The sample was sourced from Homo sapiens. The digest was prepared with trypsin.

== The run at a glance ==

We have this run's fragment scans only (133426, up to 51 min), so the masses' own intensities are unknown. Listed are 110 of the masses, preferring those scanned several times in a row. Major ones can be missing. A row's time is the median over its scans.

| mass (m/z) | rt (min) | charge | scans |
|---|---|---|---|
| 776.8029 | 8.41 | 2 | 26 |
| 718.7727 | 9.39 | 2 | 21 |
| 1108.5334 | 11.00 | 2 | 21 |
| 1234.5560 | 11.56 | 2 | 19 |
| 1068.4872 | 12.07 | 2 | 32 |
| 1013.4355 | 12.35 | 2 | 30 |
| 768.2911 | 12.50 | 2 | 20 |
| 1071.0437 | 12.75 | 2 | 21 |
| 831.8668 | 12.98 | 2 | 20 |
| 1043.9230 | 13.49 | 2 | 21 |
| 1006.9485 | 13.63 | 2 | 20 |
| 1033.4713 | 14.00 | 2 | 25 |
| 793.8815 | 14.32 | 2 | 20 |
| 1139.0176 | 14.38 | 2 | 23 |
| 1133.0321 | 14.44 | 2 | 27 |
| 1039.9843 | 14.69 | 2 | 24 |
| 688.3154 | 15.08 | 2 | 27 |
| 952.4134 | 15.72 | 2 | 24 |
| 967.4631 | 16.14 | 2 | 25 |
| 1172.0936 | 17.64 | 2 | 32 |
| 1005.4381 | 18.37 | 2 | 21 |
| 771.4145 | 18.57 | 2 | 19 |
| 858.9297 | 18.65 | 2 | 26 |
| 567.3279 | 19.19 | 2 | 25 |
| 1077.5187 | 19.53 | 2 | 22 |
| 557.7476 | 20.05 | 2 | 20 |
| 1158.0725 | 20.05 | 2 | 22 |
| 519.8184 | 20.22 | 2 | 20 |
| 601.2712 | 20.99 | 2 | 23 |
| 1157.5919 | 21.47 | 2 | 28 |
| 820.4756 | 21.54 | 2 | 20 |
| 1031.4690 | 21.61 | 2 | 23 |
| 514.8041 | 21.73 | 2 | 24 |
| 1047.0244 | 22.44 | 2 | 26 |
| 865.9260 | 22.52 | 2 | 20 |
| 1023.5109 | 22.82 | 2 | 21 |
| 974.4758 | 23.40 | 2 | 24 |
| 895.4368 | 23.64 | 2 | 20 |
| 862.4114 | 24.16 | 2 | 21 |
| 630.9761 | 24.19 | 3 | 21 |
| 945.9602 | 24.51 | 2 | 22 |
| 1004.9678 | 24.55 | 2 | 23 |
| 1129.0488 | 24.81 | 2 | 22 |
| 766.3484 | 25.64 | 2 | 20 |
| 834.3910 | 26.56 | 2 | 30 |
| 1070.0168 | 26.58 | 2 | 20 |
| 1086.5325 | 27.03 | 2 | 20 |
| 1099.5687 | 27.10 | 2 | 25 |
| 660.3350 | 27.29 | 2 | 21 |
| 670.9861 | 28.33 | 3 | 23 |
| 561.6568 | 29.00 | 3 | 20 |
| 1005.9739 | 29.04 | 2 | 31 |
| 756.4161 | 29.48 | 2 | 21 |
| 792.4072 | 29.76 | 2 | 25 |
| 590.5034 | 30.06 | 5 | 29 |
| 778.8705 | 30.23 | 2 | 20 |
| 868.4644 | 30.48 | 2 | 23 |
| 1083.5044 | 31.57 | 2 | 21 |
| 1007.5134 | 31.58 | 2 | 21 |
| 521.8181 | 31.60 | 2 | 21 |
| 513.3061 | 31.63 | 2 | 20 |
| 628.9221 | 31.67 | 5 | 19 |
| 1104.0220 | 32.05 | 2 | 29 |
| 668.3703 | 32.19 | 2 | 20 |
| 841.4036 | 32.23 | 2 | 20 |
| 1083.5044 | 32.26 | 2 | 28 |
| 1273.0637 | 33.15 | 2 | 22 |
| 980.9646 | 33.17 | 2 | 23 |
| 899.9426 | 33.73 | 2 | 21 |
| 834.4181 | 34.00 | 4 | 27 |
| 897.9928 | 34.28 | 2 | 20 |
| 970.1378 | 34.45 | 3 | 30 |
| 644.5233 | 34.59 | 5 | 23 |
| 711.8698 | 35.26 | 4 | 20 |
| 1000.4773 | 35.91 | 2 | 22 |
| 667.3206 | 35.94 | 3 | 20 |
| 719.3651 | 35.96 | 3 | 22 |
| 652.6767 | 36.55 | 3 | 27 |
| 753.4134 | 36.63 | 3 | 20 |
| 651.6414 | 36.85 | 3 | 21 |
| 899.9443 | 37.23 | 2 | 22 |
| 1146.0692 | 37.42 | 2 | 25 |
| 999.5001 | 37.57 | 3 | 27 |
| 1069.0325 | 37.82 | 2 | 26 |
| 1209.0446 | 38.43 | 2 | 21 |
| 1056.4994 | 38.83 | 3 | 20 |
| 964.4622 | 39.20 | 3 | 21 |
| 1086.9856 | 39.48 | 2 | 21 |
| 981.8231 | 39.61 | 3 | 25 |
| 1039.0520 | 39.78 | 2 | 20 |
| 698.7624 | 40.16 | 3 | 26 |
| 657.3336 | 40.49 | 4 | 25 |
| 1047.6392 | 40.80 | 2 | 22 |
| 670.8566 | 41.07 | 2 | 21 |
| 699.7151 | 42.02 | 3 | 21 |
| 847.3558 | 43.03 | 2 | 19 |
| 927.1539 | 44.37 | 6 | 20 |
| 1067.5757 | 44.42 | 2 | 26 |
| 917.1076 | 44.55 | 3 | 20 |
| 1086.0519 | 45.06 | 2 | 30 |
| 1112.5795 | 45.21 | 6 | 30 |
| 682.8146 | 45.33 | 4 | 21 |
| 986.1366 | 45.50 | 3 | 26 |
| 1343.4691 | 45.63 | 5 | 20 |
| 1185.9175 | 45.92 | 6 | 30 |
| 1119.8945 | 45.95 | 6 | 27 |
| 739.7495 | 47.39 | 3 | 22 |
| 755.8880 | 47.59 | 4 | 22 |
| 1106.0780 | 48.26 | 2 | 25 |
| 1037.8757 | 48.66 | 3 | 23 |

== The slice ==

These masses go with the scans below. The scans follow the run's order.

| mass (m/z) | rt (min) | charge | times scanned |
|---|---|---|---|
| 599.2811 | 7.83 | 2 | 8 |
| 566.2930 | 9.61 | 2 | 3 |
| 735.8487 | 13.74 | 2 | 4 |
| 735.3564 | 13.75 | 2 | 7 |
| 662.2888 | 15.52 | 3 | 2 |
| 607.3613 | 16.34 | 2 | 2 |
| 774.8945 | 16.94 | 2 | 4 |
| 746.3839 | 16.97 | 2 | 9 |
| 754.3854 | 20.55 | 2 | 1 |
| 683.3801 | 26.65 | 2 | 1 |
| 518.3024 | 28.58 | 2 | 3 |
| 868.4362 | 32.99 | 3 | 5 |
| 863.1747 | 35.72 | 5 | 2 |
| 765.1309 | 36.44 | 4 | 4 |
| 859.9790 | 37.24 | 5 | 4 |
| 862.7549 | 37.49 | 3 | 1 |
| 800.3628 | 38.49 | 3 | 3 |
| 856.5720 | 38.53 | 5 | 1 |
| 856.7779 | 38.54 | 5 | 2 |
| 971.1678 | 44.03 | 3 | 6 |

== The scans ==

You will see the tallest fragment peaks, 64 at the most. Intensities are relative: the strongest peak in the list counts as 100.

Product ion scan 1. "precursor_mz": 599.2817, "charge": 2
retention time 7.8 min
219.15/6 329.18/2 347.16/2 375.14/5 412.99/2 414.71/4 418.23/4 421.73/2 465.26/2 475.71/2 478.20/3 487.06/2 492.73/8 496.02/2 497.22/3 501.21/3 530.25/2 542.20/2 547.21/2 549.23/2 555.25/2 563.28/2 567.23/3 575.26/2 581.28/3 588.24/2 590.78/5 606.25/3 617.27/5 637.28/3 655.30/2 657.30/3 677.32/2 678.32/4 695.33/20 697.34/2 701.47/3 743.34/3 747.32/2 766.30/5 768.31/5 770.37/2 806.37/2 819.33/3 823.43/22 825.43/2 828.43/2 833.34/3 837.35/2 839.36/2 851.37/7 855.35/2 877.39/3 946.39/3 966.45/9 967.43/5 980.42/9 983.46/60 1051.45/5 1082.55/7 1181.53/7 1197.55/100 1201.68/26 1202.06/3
Fragment annotation: 418.23 y4 | 695.33 y6 | 823.43 y7 | 983.46 y8 | 375.14 b3 | 617.27 b5 | 851.37 b7 | 980.42 b8 | 1051.45 b9 | 329.18 y3-H2O | 563.28 y5-H2O | 677.32 y6-H2O | 678.32 y6-NH3 | 966.45 y8-NH3 | 590.78 precursor-NH3 2+ | 1197.55 precursor
Candidates:
1. DVC(+57.02)KNYAEAK (99%)

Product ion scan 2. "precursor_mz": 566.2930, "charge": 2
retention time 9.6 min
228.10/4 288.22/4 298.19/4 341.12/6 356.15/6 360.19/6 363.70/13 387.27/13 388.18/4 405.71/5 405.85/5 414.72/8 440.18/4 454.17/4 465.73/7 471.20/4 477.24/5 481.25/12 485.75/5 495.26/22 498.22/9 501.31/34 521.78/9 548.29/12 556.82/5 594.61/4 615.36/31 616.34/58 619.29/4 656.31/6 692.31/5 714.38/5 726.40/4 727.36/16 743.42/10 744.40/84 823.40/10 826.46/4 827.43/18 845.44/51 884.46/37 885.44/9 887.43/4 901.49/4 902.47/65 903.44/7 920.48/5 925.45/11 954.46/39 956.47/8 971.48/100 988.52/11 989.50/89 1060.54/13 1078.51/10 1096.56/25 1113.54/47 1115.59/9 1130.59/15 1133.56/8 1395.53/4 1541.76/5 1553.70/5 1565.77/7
Fragment annotation: 387.27 y3 | 501.31 y4 | 616.34 y5 | 744.40 y6 | 845.44 y7 | 902.47 y8 | 989.50 y9 | 495.26 y9 2+ | 1060.54 y10 | 388.18 b5 | 727.36 y6-NH3 | 827.43 y7-H2O | 414.72 y7-NH3 2+ | 884.46 y8-H2O | 885.44 y8-NH3 | 971.48 y9-H2O | 521.78 y10-H2O 2+ | 498.22 b6-H2O | 360.19 a5
Candidates:
1. AASGTQN(+0.98)NVLR (85%)
2. AASGTQ(+0.98)NNVLR (10%)
The doubt is over which residue is modified.

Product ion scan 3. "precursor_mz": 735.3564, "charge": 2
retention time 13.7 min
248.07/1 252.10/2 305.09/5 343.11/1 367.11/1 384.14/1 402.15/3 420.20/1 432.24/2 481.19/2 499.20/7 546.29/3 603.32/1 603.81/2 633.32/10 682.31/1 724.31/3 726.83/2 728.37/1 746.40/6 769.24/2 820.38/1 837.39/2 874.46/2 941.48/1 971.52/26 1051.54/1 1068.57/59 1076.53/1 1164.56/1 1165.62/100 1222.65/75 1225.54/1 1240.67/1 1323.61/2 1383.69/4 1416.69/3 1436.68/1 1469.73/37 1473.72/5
Fragment annotation: 432.24 y4 | 546.29 y5 | 633.32 y6 | 746.40 y7 | 874.46 y8 | 971.52 y9 | 1068.57 y10 | 1165.62 y11 | 1222.65 y12 | 248.07 b2 | 305.09 b3 | 402.15 b4 | 499.20 b5 | 724.31 b7 | 837.39 b8 | 1323.61 b13 | 1051.54 y10-NH3 | 384.14 b4-H2O | 481.19 b5-H2O | 820.38 b8-NH3
Candidates:
1. SC(+57.02)GPPPQLSNGEVK (99%)

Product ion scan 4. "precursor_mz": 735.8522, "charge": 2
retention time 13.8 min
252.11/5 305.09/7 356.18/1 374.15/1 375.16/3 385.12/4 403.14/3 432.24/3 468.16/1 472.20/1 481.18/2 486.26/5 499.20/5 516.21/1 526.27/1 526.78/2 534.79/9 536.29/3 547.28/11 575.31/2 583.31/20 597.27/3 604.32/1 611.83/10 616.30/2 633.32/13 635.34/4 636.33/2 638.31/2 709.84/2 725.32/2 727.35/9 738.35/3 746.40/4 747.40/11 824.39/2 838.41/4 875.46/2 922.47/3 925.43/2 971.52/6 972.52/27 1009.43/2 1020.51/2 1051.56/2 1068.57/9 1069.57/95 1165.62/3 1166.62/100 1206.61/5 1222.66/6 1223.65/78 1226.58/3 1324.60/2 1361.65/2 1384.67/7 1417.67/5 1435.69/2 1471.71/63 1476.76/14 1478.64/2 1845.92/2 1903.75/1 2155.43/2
Against scan 3, the neutral mass is about 0.99 Da heavier. Recurring here: scan 3's b3, b5 and y4. Moved by the same mass: that scan's b13 to 1324.60, y5 to 547.28, y7 to 747.40, y8 to 875.46, y9 to 972.52.
Fragment annotation: 432.24 y4 | 547.28 y5 | 747.40 y7 | 875.46 y8 | 972.52 y9 | 1069.57 y10 | 1166.62 y11 | 1223.65 y12 | 305.09 b3 | 499.20 b5 | 1324.60 b13 | 616.30 y6-H2O | 1051.56 y10-H2O | 526.27 y10-H2O 2+ | 526.78 y10-NH3 2+ | 575.31 y11-NH3 2+ | 1206.61 y12-NH3 | 481.18 b5-H2O | 727.35 precursor-NH3 2+
Candidates:
1. SC(+57.02)GPPPQLSN(+0.98)GEVK (55%)
2. SC(+57.02)GPPPQ(+0.98)LSNGEVK (40%)
The doubt is over which residue is modified.

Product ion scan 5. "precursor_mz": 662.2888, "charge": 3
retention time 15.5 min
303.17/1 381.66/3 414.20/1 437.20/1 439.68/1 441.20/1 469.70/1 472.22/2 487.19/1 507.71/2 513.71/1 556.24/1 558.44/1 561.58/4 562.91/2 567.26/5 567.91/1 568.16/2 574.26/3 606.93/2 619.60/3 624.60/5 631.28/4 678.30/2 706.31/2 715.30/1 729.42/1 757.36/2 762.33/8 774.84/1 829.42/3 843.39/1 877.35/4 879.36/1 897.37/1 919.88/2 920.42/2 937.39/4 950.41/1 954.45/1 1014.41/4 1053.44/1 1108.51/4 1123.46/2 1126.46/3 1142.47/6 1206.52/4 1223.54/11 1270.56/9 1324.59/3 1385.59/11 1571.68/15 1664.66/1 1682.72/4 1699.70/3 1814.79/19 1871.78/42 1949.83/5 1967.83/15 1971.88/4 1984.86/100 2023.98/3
Fragment annotation: 437.20 y3 | 574.26 y4 | 631.28 y5 | 762.33 y6 | 381.66 y6 2+ | 877.35 y7 | 1014.41 y8 | 507.71 y8 2+ | 1142.47 y9 | 1270.56 y10 | 1385.59 y11 | 1571.68 y12 | 1699.70 y13 | 1814.79 y14 | 1871.78 y15 | 624.60 y15 3+ | 414.20 b4 | 715.30 b6 | 843.39 b7 | 1108.51 b9 | 1223.54 b10 | 706.31 b12 2+ | 774.84 b13 2+ | 1682.72 y13-NH3 | 1206.52 b10-NH3 | 897.37 b15-NH3 2+ | 1984.86 precursor
Candidates:
1. IGDQWDKQHDMGHMMR (99%)

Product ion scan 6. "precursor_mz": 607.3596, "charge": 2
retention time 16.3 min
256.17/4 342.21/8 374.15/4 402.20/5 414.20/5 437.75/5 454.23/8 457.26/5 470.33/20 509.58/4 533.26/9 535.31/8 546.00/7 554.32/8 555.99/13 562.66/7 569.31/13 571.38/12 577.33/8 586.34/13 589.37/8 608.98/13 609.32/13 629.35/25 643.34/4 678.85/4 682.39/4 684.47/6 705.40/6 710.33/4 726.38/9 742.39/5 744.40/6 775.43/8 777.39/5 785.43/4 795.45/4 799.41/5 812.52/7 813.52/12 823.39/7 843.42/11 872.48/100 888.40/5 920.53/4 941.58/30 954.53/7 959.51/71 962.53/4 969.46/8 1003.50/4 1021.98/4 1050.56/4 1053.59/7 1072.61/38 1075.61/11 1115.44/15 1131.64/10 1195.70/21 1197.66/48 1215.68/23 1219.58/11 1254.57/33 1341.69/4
Fragment annotation: 470.33 y4 | 571.38 y5 | 684.47 y6 | 812.52 y7 | 941.58 y8 | 402.20 b3 | 643.34 b5 | 744.40 b6 | 954.53 b8 | 726.38 b6-H2O
Candidates:
1. SK(+57.02)EQLTPLIK (25%)
2. (+57.02)-SKEQLTPLIK (10%)
3. none of these (65%)
The doubt is over which residue is modified.

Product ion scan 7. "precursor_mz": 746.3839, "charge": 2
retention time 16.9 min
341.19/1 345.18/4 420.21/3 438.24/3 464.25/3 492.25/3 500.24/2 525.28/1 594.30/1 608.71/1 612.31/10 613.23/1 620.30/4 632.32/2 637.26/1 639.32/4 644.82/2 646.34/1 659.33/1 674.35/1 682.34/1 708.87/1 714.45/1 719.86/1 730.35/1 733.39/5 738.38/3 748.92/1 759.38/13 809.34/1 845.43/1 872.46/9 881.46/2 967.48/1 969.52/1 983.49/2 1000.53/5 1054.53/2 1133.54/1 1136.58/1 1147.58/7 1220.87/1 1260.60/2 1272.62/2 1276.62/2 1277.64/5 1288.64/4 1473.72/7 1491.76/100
Fragment annotation: 341.19 y3 | 438.24 y4 | 525.28 y5 | 612.31 y6 | 759.38 y7 | 872.46 y8 | 1000.53 y9 | 1147.58 y10 | 1276.62 y11 | 345.18 b3 | 492.25 b4 | 620.30 b5 | 733.39 b6 | 967.48 b8 | 1054.53 b9 | 1288.64 b11 | 644.82 b11 2+ | 594.30 y6-H2O | 983.49 y9-NH3 | 464.25 a4 | 1491.76 precursor
Candidates:
1. SKEFQLFSSPHGK (99%)

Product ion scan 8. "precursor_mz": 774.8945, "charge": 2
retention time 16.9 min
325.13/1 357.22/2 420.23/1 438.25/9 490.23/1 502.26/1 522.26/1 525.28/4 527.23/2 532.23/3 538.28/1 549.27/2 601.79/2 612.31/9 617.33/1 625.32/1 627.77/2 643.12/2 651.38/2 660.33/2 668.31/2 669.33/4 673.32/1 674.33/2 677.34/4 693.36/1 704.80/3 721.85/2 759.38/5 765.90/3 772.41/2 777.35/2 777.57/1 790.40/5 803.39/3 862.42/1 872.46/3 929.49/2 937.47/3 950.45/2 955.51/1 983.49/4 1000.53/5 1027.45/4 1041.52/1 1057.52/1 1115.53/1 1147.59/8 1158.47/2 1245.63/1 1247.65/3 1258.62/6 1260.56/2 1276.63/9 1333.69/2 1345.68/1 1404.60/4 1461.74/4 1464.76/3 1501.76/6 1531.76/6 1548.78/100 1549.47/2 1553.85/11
Relative to scan 7, the neutral mass is about 57.02 Da heavier. The peaks in common include that scan's y4, y5, y6, y7, y8, y9, y10 and y11. Shifted by that mass, divided by the ion's charge: that scan's b4 to 549.27, b5 to 677.34, b6 to 790.40, b11 to 1345.68, b11 2+ to 673.32.
Fragment annotation: 438.25 y4 | 525.28 y5 | 612.31 y6 | 759.38 y7 | 872.46 y8 | 1000.53 y9 | 1147.59 y10 | 1276.63 y11 | 549.27 b4 | 677.34 b5 | 790.40 b6 | 937.47 b7 | 1345.68 b11 | 673.32 b11 2+ | 983.49 y9-NH3 | 1258.62 y11-H2O | 532.23 b4-NH3 | 772.41 b6-H2O | 765.90 precursor-H2O 2+ | 1548.78 precursor
Candidates:
1. (+57.02)-SKEFQLFSSPHGK (50%)
2. SK(+57.02)EFQLFSSPHGK (25%)
3. none of these (25%)
The doubt is over which residue is modified.

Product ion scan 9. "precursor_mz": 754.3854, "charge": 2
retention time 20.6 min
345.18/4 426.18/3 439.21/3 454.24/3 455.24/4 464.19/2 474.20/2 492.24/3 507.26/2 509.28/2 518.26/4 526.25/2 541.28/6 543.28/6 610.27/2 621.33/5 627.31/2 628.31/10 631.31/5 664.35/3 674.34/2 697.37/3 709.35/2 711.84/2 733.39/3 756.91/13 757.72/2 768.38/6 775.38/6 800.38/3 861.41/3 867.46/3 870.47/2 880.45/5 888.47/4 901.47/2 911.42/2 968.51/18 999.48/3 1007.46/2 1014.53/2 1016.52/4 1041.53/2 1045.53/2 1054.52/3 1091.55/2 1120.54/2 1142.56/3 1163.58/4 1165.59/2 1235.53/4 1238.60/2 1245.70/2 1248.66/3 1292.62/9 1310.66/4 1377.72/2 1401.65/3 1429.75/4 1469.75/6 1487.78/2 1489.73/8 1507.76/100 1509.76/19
Fragment annotation: 454.24 y4 | 541.28 y5 | 628.31 y6 | 775.38 y7 | 888.47 y8 | 1016.52 y9 | 1163.58 y10 | 1292.62 y11 | 345.18 b3 | 492.24 b4 | 733.39 b6 | 880.45 b7 | 1054.52 b9 | 999.48 y9-NH3 | 1507.76 precursor
Candidates:
1. SKEFQLFSSP(+15.99)HGK (25%)
2. SKEFQLFSSPH(+15.99)GK (15%)
3. none of these (60%)
The doubt is over which residue is modified.

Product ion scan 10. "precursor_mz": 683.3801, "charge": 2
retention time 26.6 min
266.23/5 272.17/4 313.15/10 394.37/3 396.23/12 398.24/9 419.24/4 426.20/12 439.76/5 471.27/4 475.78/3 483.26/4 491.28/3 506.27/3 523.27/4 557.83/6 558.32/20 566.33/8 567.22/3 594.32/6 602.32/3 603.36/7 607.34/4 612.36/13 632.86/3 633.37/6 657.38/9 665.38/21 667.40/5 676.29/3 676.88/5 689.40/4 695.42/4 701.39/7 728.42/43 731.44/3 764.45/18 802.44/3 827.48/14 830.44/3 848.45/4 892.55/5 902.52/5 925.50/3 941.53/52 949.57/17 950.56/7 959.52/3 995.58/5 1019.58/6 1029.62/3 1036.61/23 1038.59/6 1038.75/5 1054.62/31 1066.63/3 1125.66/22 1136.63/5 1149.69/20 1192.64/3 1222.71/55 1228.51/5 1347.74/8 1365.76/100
Fragment annotation: 272.17 y2 | 419.24 y3 | 665.38 y5 | 764.45 y6 | 892.55 y7 | 949.57 y8 | 1036.61 y9 | 1149.69 y10 | 632.86 y11 2+ | 602.32 b6 | 701.39 b7 | 848.45 b8 | 1019.58 y9-NH3 | 566.33 y10-H2O 2+ | 830.44 b8-H2O | 1365.76 precursor
Candidates:
1. TDLSGKVFVFPR (99%)

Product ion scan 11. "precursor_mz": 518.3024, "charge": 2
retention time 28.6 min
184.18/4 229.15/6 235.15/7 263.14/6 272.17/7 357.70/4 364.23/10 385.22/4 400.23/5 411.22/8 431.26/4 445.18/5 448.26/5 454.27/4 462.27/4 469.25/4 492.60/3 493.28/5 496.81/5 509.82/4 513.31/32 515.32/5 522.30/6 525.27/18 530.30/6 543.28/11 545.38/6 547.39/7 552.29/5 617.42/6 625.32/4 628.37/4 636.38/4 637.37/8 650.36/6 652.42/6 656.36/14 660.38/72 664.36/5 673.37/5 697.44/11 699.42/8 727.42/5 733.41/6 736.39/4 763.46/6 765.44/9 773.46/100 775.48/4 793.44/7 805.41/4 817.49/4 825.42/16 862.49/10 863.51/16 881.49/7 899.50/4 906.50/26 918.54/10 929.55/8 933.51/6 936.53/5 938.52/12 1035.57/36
Fragment annotation: 400.23 y3 | 513.31 y4 | 660.38 y5 | 773.46 y6 | 936.53 y7 | 263.14 b2 | 636.38 b5 | 235.15 a2
Candidates:
1. VYLFLQPR (99%)

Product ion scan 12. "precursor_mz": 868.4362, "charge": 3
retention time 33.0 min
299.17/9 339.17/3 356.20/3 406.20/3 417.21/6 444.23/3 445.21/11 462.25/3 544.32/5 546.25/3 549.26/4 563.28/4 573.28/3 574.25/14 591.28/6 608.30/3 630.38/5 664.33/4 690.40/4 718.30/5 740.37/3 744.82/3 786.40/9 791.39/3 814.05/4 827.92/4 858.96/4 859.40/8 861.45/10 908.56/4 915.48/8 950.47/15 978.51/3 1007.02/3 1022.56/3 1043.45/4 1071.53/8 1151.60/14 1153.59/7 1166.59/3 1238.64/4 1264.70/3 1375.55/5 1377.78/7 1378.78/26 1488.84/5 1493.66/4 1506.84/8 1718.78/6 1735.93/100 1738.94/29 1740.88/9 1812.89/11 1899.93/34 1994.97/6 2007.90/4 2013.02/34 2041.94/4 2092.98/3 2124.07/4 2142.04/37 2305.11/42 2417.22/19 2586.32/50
Fragment annotation: 544.32 y4 | 915.48 y8 | 1151.60 y10 | 1264.70 y11 | 827.92 y14 2+ | 1812.89 y16 | 1899.93 y17 | 950.47 y17 2+ | 2013.02 y18 | 1007.02 y18 2+ | 2142.04 y19 | 1071.53 y19 2+ | 2305.11 y20 | 299.17 b3 | 591.28 b5 | 791.39 b7 | 1994.97 y18-H2O | 2124.07 y19-H2O | 444.23 b4-H2O | 445.21 b4-NH3 | 573.28 b5-H2O | 574.25 b5-NH3 | 2041.94 b19-H2O | 563.28 a5 | 406.20 int. LYE
Candidates:
1. QGLYELSASNFELHVAQGDHFIK (90%)

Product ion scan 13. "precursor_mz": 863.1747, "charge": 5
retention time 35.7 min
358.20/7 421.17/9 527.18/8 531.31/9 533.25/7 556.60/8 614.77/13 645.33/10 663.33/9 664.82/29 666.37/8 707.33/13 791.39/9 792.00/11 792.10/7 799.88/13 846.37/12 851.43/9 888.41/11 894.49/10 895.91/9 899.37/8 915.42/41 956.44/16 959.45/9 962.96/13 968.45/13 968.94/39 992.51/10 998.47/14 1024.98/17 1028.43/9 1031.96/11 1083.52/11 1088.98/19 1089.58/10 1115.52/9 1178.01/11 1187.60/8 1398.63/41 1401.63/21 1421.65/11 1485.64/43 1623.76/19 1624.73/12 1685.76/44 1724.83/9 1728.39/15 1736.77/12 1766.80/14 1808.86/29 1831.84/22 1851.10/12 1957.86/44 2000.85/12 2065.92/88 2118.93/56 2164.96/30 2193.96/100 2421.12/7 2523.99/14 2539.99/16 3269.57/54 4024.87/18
Fragment annotation: 614.77 y9 2+ | 1398.63 y11 | 1485.64 y12 | 799.88 y13 2+ | 1685.76 y14 | 915.42 y16 2+ | 2118.93 y18 | 663.33 b5 | 968.45 b15 2+ | 2193.96 b17 | 533.25 y4-CH4SO | 888.41 y7-CH4SO | 959.45 b15-H2O 2+ | 1088.98 b17-NH3 2+ | 421.17 int. EYQ
Candidates:
1. GKQYWEYQFQHQPSQEEC(+57.02)EGSSLSAVFEHFAM(+15.99)M(+15.99)QR (90%)

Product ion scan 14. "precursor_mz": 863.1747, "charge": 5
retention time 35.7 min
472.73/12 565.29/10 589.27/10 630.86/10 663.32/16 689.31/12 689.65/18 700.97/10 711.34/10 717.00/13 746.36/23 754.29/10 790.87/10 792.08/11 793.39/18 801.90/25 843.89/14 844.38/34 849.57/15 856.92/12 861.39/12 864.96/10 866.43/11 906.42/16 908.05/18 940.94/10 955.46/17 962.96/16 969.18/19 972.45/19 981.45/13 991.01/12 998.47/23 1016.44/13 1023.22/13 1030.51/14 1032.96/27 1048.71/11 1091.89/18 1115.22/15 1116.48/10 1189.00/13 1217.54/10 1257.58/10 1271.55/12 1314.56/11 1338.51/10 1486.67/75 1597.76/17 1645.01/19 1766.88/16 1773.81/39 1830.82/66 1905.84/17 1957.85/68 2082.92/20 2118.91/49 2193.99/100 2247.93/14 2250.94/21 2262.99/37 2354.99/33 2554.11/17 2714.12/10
Fragment annotation: 2118.91 y18 | 2247.93 y19 | 1189.00 y20 2+ | 663.32 b5 | 1032.96 b16 2+ | 2193.99 b17 | 2714.12 b22 | 790.87 y13-H2O 2+ | 906.42 y16-H2O 2+
Candidates:
1. GKQYWEYQFQHQPSQEEC(+57.02)EGSSLSAVFEHFAM(+15.99)M(+15.99)QR (45%)
2. none of these (55%)

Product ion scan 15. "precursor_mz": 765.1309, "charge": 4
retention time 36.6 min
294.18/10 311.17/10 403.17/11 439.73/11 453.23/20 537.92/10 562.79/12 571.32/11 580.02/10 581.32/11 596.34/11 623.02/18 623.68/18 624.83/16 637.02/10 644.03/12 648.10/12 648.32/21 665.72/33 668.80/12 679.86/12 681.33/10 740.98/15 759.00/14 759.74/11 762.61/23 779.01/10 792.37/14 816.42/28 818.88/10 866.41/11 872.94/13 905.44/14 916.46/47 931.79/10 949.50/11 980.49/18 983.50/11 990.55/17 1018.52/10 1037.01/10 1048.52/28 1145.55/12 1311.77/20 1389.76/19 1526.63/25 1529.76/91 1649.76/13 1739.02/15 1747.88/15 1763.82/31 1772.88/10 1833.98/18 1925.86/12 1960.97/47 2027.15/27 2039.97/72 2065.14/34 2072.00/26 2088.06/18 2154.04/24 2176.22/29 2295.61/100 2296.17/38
Fragment annotation: 294.18 y2 | 1763.82 y15 | 2039.97 y17 | 792.37 b7 | 905.44 b8 | 453.23 b8 2+ | 1018.52 b9 | 403.17 b4-H2O | 1389.76 b12-H2O
Candidates:
1. AFSDRNTLIIYLDKVSHSEDDC(+57.02)LAFK (60%)
2. none of these (40%)

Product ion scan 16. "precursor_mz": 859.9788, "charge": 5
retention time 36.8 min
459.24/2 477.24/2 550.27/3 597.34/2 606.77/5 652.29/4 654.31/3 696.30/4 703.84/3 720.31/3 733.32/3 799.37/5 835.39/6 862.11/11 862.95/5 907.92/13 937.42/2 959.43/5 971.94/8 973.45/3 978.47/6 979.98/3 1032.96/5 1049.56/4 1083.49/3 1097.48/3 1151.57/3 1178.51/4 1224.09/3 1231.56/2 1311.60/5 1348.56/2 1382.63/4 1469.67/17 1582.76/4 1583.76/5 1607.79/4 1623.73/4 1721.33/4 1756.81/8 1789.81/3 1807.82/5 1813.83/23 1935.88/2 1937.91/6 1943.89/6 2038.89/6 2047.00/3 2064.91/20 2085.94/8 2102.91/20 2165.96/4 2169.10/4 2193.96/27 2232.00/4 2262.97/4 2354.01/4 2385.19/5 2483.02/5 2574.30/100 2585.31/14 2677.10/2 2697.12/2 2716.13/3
Relative to scan 13, this peptide measures about 15.98 Da lighter. The peaks in common include that scan's b17. Moved by the same mass, divided by the ion's charge: that scan's y9 2+ to 606.77, y11 to 1382.63, y12 to 1469.67, y18 to 2102.91.
Fragment annotation: 652.29 y5 | 799.37 y6 | 606.77 y9 2+ | 1311.60 y10 | 1382.63 y11 | 1469.67 y12 | 1582.76 y13 | 835.39 y14 2+ | 1756.81 y15 | 1813.83 y16 | 971.94 y17 2+ | 2102.91 y18 | 477.24 b4 | 1083.49 b8 | 1623.73 b12 | 1807.82 b14 | 1935.88 b15 | 2064.91 b16 | 1032.96 b16 2+ | 2193.96 b17 | 1097.48 b17 2+ | 2354.01 b18 | 2483.02 b19 | 459.24 b4-H2O | 937.42 b7-H2O | 1789.81 b14-H2O | 959.43 b15-H2O 2+ | 2697.12 b22-NH3 | 1348.56 b22-H2O 2+ | 2165.96 a17 | 1583.76 y13 M+1
Candidates:
1. GKQYWEYQFQHQPSQEEC(+57.02)EGSSLSAVFEHFAMM(+15.99)QR (50%)
2. GKQYWEYQFQHQPSQEEC(+57.02)EGSSLSAVFEHFAM(+15.99)MQR (45%)
The doubt is over which residue is modified.

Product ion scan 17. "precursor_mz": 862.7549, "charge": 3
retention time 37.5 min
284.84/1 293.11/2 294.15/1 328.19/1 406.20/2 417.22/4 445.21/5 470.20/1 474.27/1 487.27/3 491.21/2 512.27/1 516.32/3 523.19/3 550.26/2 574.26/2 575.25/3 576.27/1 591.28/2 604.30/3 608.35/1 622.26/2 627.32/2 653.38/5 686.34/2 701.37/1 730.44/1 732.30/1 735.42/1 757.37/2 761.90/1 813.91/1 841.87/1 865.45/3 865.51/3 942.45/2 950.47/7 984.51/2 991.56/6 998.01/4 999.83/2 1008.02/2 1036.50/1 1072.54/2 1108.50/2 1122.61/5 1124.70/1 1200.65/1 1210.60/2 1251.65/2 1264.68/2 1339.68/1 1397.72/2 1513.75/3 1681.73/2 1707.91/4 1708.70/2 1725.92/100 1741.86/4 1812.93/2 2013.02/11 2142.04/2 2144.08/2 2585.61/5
Relative to scan 12, this peptide measures about 17.04 Da lighter. Shared peaks include scan 12's y11, y16, y17 2+, y18 and y19.
Fragment annotation: 1264.68 y11 | 1741.86 y15 | 1812.93 y16 | 950.47 y17 2+ | 2013.02 y18 | 2142.04 y19 | 445.21 b4 | 574.26 b5 | 761.90 y13-H2O 2+ | 998.01 y18-H2O 2+
Candidates:
1. (-17.03)-QGLYELSASNFELHVAQGDHFIK (90%)

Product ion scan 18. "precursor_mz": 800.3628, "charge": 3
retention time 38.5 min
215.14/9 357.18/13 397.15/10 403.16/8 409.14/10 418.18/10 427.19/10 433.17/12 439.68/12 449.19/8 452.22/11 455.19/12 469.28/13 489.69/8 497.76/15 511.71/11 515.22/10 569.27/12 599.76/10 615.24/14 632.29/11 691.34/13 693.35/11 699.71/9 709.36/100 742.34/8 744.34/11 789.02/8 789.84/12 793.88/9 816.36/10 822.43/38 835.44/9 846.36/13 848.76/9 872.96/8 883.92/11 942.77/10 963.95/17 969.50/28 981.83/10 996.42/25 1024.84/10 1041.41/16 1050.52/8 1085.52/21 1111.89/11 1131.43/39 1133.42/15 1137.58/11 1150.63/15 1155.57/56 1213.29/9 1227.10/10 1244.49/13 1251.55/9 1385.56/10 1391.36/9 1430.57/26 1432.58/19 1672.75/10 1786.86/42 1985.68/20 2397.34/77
Fragment annotation: 709.36 y6 | 822.43 y7 | 969.50 y8 | 1155.57 y10 | 793.88 y14 2+ | 455.19 b4 | 1131.43 b10 | 1244.49 b11 | 1430.57 b13 | 691.34 y6-H2O | 569.27 y10-H2O 2+ | 883.92 y16-H2O 2+ | 963.95 y17-H2O 2+
Candidates:
1. FGSYC(+57.02)PTTC(+57.02)GIADFLST(-18.01)YQTK (10%)
2. FGSYC(+57.02)PTTC(+57.02)GIADFLSTYQT(-18.01)K (10%)
3. FGSYC(+57.02)PTTC(+57.02)GIADFLS(-18.01)TYQTK (5%)
4. none of these (75%)
The doubt is over which residue is modified.

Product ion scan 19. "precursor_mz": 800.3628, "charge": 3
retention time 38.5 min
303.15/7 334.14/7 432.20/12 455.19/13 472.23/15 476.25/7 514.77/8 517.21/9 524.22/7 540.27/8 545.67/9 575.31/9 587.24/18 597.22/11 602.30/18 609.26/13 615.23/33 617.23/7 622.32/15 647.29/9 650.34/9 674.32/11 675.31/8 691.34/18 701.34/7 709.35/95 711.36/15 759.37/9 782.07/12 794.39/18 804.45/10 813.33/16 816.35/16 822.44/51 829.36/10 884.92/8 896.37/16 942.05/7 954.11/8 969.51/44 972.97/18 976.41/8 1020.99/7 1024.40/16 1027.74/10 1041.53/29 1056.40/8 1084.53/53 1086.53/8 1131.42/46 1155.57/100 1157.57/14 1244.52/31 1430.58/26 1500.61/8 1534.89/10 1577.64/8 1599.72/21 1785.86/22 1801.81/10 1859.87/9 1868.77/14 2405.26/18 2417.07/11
Fragment annotation: 622.32 y5 | 709.35 y6 | 822.44 y7 | 969.51 y8 | 1084.53 y9 | 1155.57 y10 | 455.19 b4 | 615.23 b5 | 813.33 b7 | 1131.42 b10 | 1244.52 b11 | 1430.58 b13 | 1577.64 b14 | 303.15 y5-NH3 2+ | 691.34 y6-H2O | 476.25 y8-H2O 2+ | 597.22 b5-H2O | 896.37 b8-H2O | 1056.40 b9-H2O | 334.14 int. ADF | 517.21 int. PTTC(+57.02)G
Candidates:
1. FGSYC(+57.02)PTTC(+57.02)GIADFLST(-18.01)YQTK (45%)
2. FGSYC(+57.02)PTTC(+57.02)GIADFLSTYQT(-18.01)K (45%)
3. none of these (10%)
The doubt is over which residue is modified.

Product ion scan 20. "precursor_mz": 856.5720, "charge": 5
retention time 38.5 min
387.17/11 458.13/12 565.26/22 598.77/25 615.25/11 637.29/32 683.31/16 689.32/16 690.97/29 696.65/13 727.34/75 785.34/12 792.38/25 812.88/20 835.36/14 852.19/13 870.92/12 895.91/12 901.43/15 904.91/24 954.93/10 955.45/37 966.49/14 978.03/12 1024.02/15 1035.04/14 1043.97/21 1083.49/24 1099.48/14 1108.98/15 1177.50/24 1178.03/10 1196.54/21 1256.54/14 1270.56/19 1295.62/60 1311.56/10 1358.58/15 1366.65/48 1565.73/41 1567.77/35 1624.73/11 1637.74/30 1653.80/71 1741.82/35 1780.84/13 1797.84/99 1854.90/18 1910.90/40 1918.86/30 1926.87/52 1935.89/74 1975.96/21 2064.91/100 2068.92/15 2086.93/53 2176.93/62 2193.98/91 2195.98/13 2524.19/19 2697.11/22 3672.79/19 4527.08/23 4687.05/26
Fragment annotation: none
Candidates: no reliable match

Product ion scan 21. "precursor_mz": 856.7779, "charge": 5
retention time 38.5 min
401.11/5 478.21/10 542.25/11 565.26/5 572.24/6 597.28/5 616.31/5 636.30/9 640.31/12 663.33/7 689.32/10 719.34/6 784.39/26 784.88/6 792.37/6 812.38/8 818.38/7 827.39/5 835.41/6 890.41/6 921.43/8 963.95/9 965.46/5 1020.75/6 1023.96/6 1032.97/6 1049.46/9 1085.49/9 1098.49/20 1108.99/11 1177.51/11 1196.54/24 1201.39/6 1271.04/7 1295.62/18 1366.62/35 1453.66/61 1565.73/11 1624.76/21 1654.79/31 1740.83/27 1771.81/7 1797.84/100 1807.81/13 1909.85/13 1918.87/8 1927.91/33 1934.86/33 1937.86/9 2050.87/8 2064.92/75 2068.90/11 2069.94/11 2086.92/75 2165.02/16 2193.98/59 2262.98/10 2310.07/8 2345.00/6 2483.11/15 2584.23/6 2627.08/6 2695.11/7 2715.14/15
Relative to scan 13, this peptide measures about 31.98 Da lighter. Recurring here: that scan's b5 and b17. Moved by the same mass: scan 13's y11 to 1366.62, y12 to 1453.66, y18 to 2086.92.
Fragment annotation: 565.26 y4 | 636.30 y5 | 1049.46 y8 | 1196.54 y9 | 1295.62 y10 | 1366.62 y11 | 1453.66 y12 | 827.39 y14 2+ | 1740.83 y15 | 1797.84 y16 | 963.95 y17 2+ | 2086.92 y18 | 2345.00 y20 | 663.33 b5 | 792.37 b6 | 478.21 b7 2+ | 542.25 b8 2+ | 812.38 b12 2+ | 1807.81 b14 | 2064.92 b16 | 1032.97 b16 2+ | 2193.98 b17 | 1177.51 b18 2+ | 2627.08 b21 | 890.41 y16-H2O 2+ | 1909.85 y17-NH3 | 2068.90 y18-H2O | 1918.87 b15-NH3 | 1023.96 b16-H2O 2+
Candidates:
1. GKQYWEYQFQHQPSQEEC(+57.02)EGSSLSAVFEHFAMMQR (99%)

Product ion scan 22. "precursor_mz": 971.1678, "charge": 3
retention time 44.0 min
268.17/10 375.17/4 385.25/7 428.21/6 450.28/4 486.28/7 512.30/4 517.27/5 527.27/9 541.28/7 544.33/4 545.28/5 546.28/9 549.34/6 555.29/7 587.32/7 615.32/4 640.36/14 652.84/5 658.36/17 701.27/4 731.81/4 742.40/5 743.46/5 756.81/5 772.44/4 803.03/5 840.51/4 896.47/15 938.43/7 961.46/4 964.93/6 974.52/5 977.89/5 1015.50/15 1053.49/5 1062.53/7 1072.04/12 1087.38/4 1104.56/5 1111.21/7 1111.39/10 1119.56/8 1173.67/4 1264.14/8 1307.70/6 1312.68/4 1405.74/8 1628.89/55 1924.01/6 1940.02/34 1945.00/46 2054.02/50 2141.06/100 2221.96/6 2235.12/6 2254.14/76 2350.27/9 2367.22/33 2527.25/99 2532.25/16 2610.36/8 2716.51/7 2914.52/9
Fragment annotation: 517.27 y9 2+ | 1104.56 y10 | 652.84 y12 2+ | 1628.89 y16 | 896.47 y17 2+ | 2054.02 y19 | 2141.06 y20 | 2254.14 y21 | 2367.22 y22 | 2527.25 y23 | 1264.14 y23 2+ | 385.25 b4 | 545.28 b5 | 658.36 b6 | 1062.53 y20-NH3 2+ | 268.17 b3-H2O | 527.27 b5-H2O | 640.36 b6-H2O | 486.28 int. LVC(+57.02)L
Candidates:
1. ATLVC(+57.02)LISDFYPGAVTVAW(+15.99)KADSSPVK (25%)
2. ATLVC(+57.02)LISDFYPGAVTVAWKADSSP(+15.99)VK (10%)
3. none of these (65%)
The doubt is over which residue is modified.

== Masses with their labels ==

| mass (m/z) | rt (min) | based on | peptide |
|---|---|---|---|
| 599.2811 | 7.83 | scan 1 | DVC(+57.02)KNYAEAK |
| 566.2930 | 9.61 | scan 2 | AASGTQN(+0.98)NVLR (site uncertain) |
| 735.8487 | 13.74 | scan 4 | SC(+57.02)GPPPQLSN(+0.98)GEVK (site uncertain) |
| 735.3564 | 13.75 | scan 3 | SC(+57.02)GPPPQLSNGEVK |
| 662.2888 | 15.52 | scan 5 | IGDQWDKQHDMGHMMR |
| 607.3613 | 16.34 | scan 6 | SK(+57.02)EQLTPLIK (only a guess) |
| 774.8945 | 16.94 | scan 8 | (+57.02)-SKEFQLFSSPHGK (uncertain) |
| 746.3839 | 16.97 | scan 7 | SKEFQLFSSPHGK |
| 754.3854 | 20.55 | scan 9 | SKEFQLFSSP(+15.99)HGK (only a guess) |
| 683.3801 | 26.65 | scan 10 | TDLSGKVFVFPR |
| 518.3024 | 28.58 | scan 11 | VYLFLQPR |
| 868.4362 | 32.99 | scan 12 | QGLYELSASNFELHVAQGDHFIK |
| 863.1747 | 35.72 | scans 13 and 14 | GKQYWEYQFQHQPSQEEC(+57.02)EGSSLSAVFEHFAM(+15.99)M(+15.99)QR |
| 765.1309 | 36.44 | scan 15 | AFSDRNTLIIYLDKVSHSEDDC(+57.02)LAFK (uncertain) |
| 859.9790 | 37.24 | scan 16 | GKQYWEYQFQHQPSQEEC(+57.02)EGSSLSAVFEHFAMM(+15.99)QR (site uncertain) |
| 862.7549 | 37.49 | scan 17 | (-17.03)-QGLYELSASNFELHVAQGDHFIK |
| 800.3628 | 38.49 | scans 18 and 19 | FGSYC(+57.02)PTTC(+57.02)GIADFLST(-18.01)YQTK (site uncertain) |
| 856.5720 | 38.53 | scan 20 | unknown |
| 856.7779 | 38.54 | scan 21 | GKQYWEYQFQHQPSQEEC(+57.02)EGSSLSAVFEHFAMMQR |
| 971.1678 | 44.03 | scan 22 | ATLVC(+57.02)LISDFYPGAVTVAW(+15.99)KADSSPVK (only a guess) |